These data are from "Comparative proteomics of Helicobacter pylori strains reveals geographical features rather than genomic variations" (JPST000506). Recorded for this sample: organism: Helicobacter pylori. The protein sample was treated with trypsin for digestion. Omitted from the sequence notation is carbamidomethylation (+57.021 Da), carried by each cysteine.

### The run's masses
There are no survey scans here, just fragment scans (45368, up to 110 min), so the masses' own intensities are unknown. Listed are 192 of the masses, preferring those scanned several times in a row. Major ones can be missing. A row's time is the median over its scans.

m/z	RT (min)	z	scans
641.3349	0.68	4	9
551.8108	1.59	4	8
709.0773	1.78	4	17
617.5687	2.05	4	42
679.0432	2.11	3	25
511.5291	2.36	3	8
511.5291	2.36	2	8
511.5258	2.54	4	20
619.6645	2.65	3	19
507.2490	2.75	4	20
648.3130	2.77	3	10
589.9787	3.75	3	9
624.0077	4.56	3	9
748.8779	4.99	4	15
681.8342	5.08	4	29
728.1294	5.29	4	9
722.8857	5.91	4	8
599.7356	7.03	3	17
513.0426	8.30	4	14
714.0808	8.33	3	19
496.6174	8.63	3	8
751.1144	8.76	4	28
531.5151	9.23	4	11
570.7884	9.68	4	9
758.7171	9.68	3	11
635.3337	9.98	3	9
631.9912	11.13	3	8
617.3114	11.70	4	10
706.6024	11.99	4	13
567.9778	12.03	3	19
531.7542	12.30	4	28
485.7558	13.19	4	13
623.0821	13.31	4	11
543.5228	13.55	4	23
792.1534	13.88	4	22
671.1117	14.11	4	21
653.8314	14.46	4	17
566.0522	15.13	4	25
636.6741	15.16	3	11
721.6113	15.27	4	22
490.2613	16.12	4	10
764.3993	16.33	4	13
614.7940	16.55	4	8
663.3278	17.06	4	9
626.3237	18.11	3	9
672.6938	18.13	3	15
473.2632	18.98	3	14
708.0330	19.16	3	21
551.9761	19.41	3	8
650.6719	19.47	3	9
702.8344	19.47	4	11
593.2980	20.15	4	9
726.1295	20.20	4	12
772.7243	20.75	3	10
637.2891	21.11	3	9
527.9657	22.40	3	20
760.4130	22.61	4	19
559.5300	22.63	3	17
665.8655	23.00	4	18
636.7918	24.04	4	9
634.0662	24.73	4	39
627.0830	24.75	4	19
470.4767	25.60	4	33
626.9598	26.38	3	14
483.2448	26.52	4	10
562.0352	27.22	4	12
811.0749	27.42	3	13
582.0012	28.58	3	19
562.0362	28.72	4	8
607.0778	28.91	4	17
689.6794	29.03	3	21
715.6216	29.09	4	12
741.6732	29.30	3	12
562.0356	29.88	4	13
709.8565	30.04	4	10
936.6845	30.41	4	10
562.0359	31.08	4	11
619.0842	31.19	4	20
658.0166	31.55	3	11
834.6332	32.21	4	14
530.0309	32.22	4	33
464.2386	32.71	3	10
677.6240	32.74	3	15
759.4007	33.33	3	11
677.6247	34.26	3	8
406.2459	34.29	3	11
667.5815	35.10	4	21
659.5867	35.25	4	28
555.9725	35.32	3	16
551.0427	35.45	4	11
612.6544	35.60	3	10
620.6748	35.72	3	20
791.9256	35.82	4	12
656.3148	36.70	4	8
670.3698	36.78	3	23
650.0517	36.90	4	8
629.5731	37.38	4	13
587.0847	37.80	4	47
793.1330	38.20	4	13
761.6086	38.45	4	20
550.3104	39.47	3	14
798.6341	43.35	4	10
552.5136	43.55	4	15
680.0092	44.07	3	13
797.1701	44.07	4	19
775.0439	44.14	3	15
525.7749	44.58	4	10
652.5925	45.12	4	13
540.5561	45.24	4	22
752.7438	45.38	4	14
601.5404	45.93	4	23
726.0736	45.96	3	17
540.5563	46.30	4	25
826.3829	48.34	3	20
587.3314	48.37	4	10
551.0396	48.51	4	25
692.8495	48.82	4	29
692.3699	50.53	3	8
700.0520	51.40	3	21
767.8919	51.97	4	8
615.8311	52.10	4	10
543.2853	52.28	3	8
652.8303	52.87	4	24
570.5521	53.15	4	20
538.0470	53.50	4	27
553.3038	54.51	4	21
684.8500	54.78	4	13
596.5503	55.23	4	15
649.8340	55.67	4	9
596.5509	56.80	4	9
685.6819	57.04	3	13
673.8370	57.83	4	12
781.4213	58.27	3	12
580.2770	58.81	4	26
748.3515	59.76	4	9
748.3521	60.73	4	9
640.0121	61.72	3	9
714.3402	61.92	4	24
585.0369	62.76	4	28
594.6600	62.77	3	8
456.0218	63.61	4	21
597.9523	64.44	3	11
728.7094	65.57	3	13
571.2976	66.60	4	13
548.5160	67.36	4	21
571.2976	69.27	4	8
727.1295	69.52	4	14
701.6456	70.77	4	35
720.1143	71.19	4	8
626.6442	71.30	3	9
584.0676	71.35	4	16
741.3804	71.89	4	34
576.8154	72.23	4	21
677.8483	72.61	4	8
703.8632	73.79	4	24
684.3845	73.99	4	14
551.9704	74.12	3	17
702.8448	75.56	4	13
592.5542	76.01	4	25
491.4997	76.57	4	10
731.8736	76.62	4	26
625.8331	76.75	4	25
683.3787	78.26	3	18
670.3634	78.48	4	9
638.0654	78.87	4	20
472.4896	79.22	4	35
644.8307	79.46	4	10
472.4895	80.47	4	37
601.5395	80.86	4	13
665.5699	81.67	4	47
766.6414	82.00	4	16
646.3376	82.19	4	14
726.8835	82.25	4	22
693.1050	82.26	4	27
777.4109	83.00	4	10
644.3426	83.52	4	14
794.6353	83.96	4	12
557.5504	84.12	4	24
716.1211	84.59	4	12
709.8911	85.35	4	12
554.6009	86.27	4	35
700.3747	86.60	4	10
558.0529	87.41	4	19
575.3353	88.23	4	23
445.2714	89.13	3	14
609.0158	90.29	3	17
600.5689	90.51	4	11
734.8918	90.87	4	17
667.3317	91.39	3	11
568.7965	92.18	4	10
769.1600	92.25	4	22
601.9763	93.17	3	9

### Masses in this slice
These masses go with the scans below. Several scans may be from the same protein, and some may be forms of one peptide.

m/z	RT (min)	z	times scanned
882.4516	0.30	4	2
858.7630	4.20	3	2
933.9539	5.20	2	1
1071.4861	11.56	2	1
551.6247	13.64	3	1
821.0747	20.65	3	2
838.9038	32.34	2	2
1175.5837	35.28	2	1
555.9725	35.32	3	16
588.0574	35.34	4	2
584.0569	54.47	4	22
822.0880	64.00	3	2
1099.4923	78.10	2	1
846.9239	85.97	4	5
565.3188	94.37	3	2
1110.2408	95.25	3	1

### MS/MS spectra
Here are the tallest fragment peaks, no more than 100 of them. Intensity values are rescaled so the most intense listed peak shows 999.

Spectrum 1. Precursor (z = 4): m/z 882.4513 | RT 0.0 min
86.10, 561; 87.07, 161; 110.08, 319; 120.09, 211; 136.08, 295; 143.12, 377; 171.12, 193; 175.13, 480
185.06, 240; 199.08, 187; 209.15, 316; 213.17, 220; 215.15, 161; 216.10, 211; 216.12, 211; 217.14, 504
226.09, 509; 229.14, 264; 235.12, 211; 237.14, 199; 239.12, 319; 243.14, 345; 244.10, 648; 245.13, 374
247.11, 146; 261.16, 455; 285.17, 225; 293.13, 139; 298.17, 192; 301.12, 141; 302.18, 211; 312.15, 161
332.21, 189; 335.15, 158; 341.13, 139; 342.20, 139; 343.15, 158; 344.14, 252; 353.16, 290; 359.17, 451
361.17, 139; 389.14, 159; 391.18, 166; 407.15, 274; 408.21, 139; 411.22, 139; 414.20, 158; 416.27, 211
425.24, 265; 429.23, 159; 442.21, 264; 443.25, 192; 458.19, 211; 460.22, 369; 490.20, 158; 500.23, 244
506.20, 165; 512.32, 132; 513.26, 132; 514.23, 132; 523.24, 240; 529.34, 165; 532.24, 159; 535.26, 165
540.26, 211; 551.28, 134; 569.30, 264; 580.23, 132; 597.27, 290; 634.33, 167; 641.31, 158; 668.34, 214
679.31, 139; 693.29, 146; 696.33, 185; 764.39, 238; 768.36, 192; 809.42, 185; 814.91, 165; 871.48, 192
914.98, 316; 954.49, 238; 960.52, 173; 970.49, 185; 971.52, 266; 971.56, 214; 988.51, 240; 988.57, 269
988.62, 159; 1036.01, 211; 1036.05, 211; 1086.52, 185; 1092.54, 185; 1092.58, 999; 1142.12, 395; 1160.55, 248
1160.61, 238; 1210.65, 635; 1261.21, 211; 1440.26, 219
Explained peaks: [(143.12, "a2"), (171.12, "b2"), (335.15, "int(NTH-18)"), (342.20, "y3-17"), (353.16, "int(NTH)"), (359.17, "int(PFN)"), (389.14, "int(NEY-18)"), (407.15, "int(NEY)"), (414.20, "b4"), (416.27, "y4"), (443.25, "int(LEIS)"), (460.22, "int(PFNT)"), (500.23, "int(FNTH)"), (512.32, "y5-17"), (529.34, "y5"), (540.26, "int(PNRGD)"), (597.27, "int(PFNTH)"), (764.39, "y14^2"), (814.91, "y15^2"), (871.48, "y16^2"), (914.98, "y17^2"), (960.52, "y26^3"), (971.52, "y18^2"), (988.57, "y9"), (1036.05, "y19^2"), (1086.52, "y10-17"), (1092.58, "y20^2"), (1142.12, "y21^2"), (1160.61, "y11"), (1210.65, "y22^2"), (1261.21, "y23^2"), (1440.26, "y26^2")]
Candidate: GLNEYAPFNTHVLEISLTPNRGDCLSVLGIAR (confidence 0.99)

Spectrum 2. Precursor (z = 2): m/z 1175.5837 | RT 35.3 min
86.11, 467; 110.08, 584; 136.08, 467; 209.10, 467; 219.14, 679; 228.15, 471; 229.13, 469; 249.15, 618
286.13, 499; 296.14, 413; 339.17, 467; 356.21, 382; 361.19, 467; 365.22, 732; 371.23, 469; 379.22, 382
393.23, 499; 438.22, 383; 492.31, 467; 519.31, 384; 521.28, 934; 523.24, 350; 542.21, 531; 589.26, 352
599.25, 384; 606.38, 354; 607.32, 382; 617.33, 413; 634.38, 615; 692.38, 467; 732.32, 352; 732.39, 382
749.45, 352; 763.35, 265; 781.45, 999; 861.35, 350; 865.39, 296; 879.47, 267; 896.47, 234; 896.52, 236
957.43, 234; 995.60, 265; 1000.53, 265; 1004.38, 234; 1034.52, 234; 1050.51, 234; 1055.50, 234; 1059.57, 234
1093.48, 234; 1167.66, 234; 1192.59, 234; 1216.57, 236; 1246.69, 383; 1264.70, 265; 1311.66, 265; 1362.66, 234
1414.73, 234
Explained peaks: [(393.23, "b4"), (521.28, "b5"), (606.38, "a6"), (617.33, "b6-17"), (634.38, "b6"), (957.43, "y8"), (1059.57, "b10-17"), (1246.69, "b12")]
Candidate: GVVHQLITDLAVFEFSDNAM[Oxidation]K (confidence 0.90)

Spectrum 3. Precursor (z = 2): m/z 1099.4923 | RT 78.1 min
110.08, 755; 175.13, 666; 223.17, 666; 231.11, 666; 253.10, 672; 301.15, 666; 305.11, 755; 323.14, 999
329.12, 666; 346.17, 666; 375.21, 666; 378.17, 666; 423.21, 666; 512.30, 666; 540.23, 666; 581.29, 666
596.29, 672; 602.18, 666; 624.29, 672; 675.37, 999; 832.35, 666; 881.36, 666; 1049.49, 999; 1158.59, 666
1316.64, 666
Explained peaks: no assignments
Candidate: unknown

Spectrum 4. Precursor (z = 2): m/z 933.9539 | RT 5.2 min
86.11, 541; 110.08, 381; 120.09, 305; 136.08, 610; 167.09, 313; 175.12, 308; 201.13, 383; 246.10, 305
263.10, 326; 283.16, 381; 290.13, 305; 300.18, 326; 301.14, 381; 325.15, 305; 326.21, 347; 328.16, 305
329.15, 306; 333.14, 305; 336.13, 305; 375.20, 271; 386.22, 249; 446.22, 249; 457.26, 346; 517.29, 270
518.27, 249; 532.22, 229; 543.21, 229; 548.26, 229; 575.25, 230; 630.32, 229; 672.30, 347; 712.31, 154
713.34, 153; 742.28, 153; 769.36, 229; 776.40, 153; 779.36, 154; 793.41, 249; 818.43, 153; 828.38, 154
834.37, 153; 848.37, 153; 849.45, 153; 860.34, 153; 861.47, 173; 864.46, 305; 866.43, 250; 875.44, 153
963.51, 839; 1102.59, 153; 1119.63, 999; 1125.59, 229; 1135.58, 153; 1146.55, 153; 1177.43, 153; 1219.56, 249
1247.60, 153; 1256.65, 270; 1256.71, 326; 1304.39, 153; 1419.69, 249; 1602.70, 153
Explained peaks: [(175.12, "y1"), (776.40, "y7-17"), (793.41, "y7"), (864.46, "y8"), (963.51, "y9"), (1102.59, "y11-17"), (1119.63, "y11"), (1256.65, "y12"), (1419.69, "y13")]
Candidate: NGYLYHGVVAAFAESLR (confidence 0.90)

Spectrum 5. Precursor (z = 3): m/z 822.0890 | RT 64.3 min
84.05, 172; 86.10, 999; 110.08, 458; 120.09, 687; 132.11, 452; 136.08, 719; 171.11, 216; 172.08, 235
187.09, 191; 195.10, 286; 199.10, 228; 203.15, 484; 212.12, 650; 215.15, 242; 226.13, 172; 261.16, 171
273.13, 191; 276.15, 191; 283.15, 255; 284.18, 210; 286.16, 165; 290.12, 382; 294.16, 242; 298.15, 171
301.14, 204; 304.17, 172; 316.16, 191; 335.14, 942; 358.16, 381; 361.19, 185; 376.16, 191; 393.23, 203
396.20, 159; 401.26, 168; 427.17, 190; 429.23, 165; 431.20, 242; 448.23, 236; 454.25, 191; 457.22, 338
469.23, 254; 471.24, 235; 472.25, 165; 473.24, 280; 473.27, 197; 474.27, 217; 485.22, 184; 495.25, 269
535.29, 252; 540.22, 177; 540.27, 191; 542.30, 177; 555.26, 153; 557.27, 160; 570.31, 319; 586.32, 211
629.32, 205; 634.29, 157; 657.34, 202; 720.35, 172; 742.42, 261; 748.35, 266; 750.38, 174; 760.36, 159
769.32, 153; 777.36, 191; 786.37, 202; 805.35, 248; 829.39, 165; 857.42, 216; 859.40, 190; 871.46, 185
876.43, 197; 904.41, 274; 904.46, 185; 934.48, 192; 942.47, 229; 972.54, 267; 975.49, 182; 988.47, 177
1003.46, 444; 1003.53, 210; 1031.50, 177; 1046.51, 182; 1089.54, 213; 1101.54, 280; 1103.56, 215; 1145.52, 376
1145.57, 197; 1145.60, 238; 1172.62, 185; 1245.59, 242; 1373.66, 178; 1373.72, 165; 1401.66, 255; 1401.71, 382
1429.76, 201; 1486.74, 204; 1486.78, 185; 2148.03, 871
Explained peaks: [(335.14, "b3"), (431.20, "b4-17"), (448.23, "b4"), (542.30, "y10-18^2"), (720.35, "a6"), (748.35, "b6"), (777.36, "a7"), (805.35, "b7"), (876.43, "a8"), (904.41, "b8"), (972.54, "y9"), (975.49, "a9"), (1003.53, "b9"), (1046.51, "b19^2"), (1145.57, "b11"), (1172.62, "y11"), (1373.72, "y13-17")]
Candidate: NGYLYHGVVAAFAESLRENGIAL (confidence 0.90)

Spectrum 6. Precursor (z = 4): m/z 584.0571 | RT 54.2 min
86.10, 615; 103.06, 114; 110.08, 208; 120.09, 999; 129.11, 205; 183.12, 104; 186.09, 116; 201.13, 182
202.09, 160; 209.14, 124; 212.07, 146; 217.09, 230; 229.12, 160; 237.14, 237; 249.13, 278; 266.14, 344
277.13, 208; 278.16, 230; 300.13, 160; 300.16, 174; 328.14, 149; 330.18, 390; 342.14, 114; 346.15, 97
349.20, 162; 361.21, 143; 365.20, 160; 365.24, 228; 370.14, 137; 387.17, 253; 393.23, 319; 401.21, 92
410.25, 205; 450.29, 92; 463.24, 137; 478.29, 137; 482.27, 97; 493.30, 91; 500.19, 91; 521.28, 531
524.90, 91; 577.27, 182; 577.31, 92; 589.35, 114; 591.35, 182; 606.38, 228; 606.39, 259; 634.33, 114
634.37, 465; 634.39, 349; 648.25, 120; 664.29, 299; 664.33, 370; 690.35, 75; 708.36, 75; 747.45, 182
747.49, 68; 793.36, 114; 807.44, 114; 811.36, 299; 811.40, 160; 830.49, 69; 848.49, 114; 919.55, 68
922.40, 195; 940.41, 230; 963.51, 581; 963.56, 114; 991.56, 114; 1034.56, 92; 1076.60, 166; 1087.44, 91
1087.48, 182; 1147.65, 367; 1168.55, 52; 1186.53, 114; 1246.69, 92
Explained peaks: [(278.16, "y2"), (300.13, "int(NNA)"), (349.20, "y3"), (365.24, "b7-18^2"), (393.23, "b4"), (463.24, "y4"), (482.27, "b9^2"), (521.28, "b5"), (577.27, "y5"), (634.37, "b6"), (664.33, "y6"), (747.45, "b7"), (793.36, "y7-18"), (811.36, "y7"), (830.49, "b8-18"), (848.49, "b8"), (922.40, "y8-18"), (940.41, "y8"), (963.51, "b9"), (1076.60, "b10"), (1087.48, "y9"), (1147.65, "b11"), (1168.55, "y10-18"), (1186.53, "y10"), (1246.69, "b12")]
Candidate: GVVHQLITDLAVFEFSNNAMK (confidence 0.99)

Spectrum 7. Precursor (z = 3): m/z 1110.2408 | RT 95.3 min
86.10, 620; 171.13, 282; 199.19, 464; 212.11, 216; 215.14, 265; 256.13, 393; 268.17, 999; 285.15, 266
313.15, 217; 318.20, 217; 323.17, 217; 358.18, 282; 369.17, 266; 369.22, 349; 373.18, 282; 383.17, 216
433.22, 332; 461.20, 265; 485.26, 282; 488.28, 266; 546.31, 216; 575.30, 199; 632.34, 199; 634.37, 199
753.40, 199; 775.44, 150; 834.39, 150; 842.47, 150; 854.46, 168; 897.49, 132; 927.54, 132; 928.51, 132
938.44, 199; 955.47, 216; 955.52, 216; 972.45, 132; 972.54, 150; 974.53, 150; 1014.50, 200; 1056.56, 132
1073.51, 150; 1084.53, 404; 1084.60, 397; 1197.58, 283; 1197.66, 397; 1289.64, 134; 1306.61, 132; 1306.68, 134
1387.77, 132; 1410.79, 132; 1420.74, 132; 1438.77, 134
Explained peaks: [(256.13, "b4-17^2"), (634.37, "y6"), (775.44, "b13-18^2"), (842.47, "b7"), (955.52, "b8"), (972.54, "y9-18"), (1056.56, "a9"), (1084.53, "b9"), (1197.66, "b10"), (1289.64, "y12-17"), (1306.68, "y12"), (1410.79, "a12"), (1420.74, "b12-18"), (1438.77, "b12")]
Candidate: ERLESNLLELLQEALASLNDSELNSLSVTK (confidence 0.60)

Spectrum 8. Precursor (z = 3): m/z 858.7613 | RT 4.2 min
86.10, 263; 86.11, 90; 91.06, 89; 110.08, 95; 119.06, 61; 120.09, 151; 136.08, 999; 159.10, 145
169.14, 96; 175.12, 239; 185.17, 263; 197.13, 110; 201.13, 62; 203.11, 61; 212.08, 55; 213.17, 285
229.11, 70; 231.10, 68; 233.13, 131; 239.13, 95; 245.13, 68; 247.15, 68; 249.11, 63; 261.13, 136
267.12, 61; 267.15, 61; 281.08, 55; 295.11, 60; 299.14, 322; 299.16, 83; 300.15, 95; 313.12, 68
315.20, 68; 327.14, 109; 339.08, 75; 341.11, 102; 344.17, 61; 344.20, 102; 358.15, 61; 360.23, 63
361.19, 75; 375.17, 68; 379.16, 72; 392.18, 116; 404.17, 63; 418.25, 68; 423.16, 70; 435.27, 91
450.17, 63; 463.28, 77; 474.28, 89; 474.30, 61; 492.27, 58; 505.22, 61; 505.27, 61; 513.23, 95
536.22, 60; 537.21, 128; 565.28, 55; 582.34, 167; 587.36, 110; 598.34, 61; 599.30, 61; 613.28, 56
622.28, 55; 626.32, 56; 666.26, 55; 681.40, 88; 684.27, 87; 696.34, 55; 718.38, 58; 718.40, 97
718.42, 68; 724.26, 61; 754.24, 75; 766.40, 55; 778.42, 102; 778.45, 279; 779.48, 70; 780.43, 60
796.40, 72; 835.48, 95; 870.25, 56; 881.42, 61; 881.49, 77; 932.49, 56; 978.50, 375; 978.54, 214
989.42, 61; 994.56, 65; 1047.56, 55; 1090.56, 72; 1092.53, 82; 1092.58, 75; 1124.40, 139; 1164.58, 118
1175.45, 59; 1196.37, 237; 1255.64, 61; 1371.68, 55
Explained peaks: [(175.12, "y1"), (185.17, "a2"), (213.17, "b2"), (344.17, "y2-17"), (361.19, "y2"), (474.28, "y3"), (587.36, "y4"), (718.40, "y5"), (766.40, "y12-17^2"), (881.49, "y6"), (978.54, "y7"), (1092.58, "y8"), (1255.64, "b11")]
Candidate: IVIFVEHTSNDLNNPYMLLWR (confidence 0.99)

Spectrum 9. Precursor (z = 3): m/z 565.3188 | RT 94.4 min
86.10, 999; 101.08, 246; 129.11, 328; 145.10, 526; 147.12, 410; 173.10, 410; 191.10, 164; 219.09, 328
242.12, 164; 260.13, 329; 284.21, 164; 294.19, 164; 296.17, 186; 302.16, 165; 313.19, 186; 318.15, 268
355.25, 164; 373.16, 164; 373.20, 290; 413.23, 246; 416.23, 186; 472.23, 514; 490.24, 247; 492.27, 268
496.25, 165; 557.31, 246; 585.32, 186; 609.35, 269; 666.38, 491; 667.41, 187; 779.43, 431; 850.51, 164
Explained peaks: [(145.10, "a2"), (147.12, "y1"), (173.10, "b2"), (242.12, "b3-18"), (260.13, "b3"), (294.19, "y2"), (302.16, "int(GIM)"), (313.19, "int(QLA)"), (318.15, "int(SMV)"), (373.16, "b4-18"), (373.20, "int(GIMA)"), (472.23, "b5-18"), (490.24, "b5"), (496.25, "y4"), (585.32, "b6-18"), (609.35, "y5"), (666.38, "y6"), (779.43, "y7"), (850.51, "y8")]
Candidate: TASMVLQLALGIMAFK (confidence 0.99)

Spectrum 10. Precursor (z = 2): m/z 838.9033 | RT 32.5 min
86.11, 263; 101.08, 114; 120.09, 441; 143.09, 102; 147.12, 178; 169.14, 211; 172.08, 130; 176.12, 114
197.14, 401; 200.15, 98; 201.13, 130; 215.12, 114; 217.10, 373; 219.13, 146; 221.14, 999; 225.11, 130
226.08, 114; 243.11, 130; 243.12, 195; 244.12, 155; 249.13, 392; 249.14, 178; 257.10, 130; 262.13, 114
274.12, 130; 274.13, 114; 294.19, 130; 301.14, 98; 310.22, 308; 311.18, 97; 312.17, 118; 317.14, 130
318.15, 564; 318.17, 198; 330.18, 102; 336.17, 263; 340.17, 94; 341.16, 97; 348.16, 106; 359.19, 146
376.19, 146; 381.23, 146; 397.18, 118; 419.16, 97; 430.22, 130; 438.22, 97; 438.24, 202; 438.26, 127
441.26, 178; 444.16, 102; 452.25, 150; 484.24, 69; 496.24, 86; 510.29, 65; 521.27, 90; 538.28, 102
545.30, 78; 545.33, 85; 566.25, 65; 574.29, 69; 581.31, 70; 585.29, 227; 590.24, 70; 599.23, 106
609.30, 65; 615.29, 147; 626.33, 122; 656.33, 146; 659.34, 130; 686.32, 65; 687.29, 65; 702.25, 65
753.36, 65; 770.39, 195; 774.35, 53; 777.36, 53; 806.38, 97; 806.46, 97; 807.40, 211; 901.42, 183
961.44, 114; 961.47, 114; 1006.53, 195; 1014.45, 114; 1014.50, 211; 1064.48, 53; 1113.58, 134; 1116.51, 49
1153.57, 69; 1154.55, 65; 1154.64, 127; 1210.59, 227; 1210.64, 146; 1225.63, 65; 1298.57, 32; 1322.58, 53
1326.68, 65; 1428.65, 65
Explained peaks: [(147.12, "y1"), (221.14, "a2"), (249.13, "b2"), (294.19, "y2"), (318.15, "b3-18"), (336.17, "b3"), (381.23, "y3"), (430.22, "int(LMNA)"), (438.24, "y4"), (441.26, "int(MPVL)"), (585.29, "y5"), (656.33, "y6"), (753.36, "y7-17"), (770.39, "y7"), (901.42, "y8"), (1014.50, "y9"), (1113.58, "y10"), (1210.64, "y11"), (1428.65, "y13")]
Candidate: TFSMPVLMNAFGSFK (confidence 0.99)

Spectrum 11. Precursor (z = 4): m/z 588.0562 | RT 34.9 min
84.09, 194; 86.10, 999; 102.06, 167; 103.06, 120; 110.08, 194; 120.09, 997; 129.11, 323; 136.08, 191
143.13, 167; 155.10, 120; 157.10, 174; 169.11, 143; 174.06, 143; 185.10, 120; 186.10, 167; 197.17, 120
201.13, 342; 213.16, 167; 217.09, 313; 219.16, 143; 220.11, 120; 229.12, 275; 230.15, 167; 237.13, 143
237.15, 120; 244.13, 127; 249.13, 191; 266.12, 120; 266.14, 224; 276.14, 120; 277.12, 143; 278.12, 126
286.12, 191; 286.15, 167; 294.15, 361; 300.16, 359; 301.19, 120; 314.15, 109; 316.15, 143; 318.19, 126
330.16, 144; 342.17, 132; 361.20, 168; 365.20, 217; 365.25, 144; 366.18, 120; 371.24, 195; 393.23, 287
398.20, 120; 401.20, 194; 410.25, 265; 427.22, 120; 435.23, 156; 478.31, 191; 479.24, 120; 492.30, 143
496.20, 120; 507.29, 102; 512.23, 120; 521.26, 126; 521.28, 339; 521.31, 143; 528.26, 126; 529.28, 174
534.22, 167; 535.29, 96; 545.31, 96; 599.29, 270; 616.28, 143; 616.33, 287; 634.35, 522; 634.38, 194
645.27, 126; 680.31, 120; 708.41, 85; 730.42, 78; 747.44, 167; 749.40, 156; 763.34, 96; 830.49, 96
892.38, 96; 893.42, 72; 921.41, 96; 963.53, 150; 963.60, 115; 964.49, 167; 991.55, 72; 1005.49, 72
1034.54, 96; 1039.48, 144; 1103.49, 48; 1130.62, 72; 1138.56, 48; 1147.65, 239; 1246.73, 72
Relative to scan 6, the neutral mass is about 16.00 Da heavier. Shared peaks include scan 6's b4, b5, b6, b7, b9 and b11. Moved by the same mass: scan 6's y2 to 294.15, y3 to 365.20, y4 to 479.24, y6 to 680.31, y9 to 1103.49.
Explained peaks: [(129.11, "a2"), (157.10, "b2"), (230.15, "y2-64"), (276.14, "y2-18"), (277.12, "y2-17"), (294.15, "y2"), (301.19, "y3-64"), (365.20, "y3"), (393.23, "b4"), (479.24, "y4"), (521.28, "b5"), (529.28, "y5-64"), (634.38, "b6"), (680.31, "y6"), (730.42, "b7-17"), (747.44, "b7"), (830.49, "b8-18"), (963.53, "b9"), (1039.48, "y9-64"), (1103.49, "y9"), (1130.62, "b11-17"), (1138.56, "y10-64"), (1147.65, "b11"), (1246.73, "b12")]
Candidate: GVVHQLITDLAVFEFSNNAM[Oxidation]K (confidence 0.99)

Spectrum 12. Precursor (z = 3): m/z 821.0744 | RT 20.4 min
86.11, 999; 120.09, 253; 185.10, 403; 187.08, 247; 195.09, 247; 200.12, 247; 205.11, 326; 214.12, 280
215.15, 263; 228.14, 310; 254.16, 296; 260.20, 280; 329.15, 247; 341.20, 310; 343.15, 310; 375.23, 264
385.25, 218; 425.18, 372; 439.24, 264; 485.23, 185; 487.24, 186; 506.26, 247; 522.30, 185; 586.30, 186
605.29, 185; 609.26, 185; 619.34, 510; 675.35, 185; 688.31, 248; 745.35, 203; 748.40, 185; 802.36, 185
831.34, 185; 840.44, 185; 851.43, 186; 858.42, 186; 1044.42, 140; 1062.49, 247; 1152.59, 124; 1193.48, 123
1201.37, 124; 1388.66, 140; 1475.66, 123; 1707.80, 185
Explained peaks: [(260.20, "y2"), (343.15, "int(NLD)"), (375.23, "y3"), (439.24, "b5-18"), (506.26, "y4"), (619.34, "y5"), (748.40, "y6"), (858.42, "y7-18"), (1062.49, "y9"), (1388.66, "y12")]
Candidate: NAALSLTMSPSVNLDAQELMDIK (confidence 0.90)

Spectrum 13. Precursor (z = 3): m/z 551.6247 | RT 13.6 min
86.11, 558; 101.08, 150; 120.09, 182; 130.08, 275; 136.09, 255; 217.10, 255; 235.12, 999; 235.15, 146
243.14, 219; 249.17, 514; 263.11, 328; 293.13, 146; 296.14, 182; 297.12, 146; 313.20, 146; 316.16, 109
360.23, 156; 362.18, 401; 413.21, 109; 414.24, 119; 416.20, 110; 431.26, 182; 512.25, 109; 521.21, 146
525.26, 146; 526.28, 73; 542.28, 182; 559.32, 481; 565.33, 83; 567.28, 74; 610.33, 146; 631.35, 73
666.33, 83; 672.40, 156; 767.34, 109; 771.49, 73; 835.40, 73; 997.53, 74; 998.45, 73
Explained peaks: [(130.08, "y1-17"), (235.12, "a2"), (263.11, "b2"), (360.23, "y3"), (362.18, "b3"), (414.24, "y4-17"), (431.26, "y4"), (525.26, "b4"), (542.28, "y5-17"), (559.32, "y5"), (672.40, "y6"), (767.34, "b6"), (771.49, "y7"), (997.53, "y9-18")]
Candidate: DFVYIEDVIQANVK (confidence 0.99)

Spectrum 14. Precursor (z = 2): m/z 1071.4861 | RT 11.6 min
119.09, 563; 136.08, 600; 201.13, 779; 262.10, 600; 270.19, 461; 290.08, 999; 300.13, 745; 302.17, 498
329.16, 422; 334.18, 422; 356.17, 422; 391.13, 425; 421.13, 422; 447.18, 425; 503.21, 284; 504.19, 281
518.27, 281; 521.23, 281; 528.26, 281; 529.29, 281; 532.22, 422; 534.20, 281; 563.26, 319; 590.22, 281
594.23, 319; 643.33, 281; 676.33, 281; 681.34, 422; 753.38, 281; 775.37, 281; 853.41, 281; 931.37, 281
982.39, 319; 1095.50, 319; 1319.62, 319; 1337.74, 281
Explained peaks: [(391.13, "b3"), (518.27, "y4"), (681.34, "y5"), (853.41, "y7"), (982.39, "y8"), (1095.50, "y9"), (1319.62, "y11-18")]
Candidate: TCEMLGIELLEGDYELEK (confidence 0.90)

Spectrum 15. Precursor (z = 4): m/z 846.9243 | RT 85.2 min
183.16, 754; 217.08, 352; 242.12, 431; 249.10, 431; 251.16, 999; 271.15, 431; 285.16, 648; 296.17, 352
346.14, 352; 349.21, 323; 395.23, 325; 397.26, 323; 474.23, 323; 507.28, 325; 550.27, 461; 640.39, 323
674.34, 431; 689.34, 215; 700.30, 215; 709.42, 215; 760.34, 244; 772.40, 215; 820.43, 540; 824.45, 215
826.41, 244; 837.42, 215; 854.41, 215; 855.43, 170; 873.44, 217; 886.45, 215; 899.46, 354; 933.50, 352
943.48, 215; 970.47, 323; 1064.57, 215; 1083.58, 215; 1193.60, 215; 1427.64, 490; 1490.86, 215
Explained peaks: [(285.16, "int(QGV)"), (296.17, "b3-18"), (395.23, "b4-18"), (397.26, "y3"), (640.39, "b6"), (820.43, "y6"), (886.45, "b8"), (933.50, "y7"), (970.47, "b9-17"), (1064.57, "y8"), (1193.60, "y9")]
Candidate: KQGVLNMDTPLTTAETASVFSEMLFFEHLK (confidence 0.60)

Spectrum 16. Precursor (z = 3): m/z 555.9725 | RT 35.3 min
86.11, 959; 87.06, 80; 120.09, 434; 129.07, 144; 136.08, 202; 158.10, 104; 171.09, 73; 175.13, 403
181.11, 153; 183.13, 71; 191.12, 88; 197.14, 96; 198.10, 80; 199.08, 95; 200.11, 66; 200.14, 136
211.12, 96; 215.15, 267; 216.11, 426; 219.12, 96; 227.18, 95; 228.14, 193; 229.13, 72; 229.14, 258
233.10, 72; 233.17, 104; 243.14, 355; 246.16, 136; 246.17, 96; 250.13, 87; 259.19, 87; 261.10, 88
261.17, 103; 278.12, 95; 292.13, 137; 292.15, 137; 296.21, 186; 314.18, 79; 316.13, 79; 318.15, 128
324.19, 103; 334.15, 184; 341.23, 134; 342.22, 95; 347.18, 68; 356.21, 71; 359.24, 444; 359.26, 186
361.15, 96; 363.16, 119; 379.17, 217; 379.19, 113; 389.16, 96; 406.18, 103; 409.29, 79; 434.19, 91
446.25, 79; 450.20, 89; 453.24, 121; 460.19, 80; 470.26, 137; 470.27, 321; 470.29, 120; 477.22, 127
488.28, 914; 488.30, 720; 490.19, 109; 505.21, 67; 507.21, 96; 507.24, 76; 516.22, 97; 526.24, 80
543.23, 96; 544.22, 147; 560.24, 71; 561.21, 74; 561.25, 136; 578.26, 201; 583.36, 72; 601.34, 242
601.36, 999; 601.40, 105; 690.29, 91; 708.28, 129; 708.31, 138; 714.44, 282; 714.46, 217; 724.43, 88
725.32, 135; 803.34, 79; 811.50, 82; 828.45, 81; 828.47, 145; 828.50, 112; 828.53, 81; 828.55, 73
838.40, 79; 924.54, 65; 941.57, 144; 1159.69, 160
Explained peaks: [(199.08, "b2-17"), (216.11, "b2"), (229.13, "y2-17"), (246.16, "y2"), (341.23, "y3-18"), (342.22, "y3-17"), (347.18, "int(QAF)"), (356.21, "int(LLE)"), (359.24, "y3"), (361.15, "b3-18"), (363.16, "int(YQA)"), (379.17, "b3"), (470.26, "int(NLLE)"), (470.27, "y4-18"), (477.22, "int(NYQA)"), (488.28, "y4"), (490.19, "b4-17"), (507.21, "b4"), (560.24, "b5-18"), (561.25, "b5-17"), (578.26, "b5"), (583.36, "y5-18"), (601.36, "y5"), (708.31, "b6-17"), (714.46, "y6"), (725.32, "b6"), (811.50, "y7-17"), (828.50, "y7"), (838.40, "b7"), (924.54, "y8-17"), (941.57, "y8"), (1159.69, "y10")]
Candidate: TNYQAFLNLLEIAR (confidence 0.99)

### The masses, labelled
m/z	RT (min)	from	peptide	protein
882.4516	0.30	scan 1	GLNEYAPFNTHVLEISLTPNRGDCLSVLGIAR	a variant or close relative of pheT
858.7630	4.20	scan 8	IVIFVEHTSNDLNNPYMLLWR	a variant or close relative of HP_0396
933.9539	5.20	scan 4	NGYLYHGVVAAFAESLR	rplR
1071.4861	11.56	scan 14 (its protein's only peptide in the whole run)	TCEMLGIELLEGDYELEK	queH (rests on one peptide)
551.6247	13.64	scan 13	DFVYIEDVIQANVK	rfaD
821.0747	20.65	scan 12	NAALSLTMSPSVNLDAQELMDIK	a variant or close relative of rplA
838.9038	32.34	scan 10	TFSMPVLMNAFGSFK	a variant or close relative of HP_0396
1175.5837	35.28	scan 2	GVVHQLITDLAVFEFSDNAM[Oxidation]K	scoB (or a close relative)
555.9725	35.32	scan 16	TNYQAFLNLLEIAR	rfaD
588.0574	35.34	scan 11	GVVHQLITDLAVFEFSNNAM[Oxidation]K	scoB
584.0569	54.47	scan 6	GVVHQLITDLAVFEFSNNAMK	scoB
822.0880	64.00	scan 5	NGYLYHGVVAAFAESLRENGIAL	rplR
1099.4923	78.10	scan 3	unknown	-
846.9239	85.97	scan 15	KQGVLNMDTPLTTAETASVFSEMLFFEHLK (uncertain)	M3 family oligoendopeptidase (A0ABD7CBI4), if the peptide is right
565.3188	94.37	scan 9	TASMVLQLALGIMAFK	a variant or close relative of rfaD
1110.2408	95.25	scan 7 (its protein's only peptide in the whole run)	ERLESNLLELLQEALASLNDSELNSLSVTK (uncertain)	rbfA, if the peptide is right (rests on one peptide)

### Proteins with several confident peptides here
- Scans 2, 6 and 11: 2 peptides of Succinyl-CoA:3-ketoacid coenzyme A transferase subunit B (scoB, P56007). These scans cover residues 162-182 of its 207 residues. 1 of the peptides could also come from a close relative.
- Scans 4 and 5: 2 peptides of Large ribosomal subunit protein uL18 (rplR, P56043). These scans cover residues 97-119 of its 119 residues.
- Scans 8 and 10: 2 peptides of Uncharacterized protein HP_0396 (HP_0396, O25157) or of its close relatives.
- Scans 9, 13 and 16: 3 peptides of ADP-glyceromanno-heptose 6-epimerase (rfaD, A0AB37V1K7) or of its close relatives.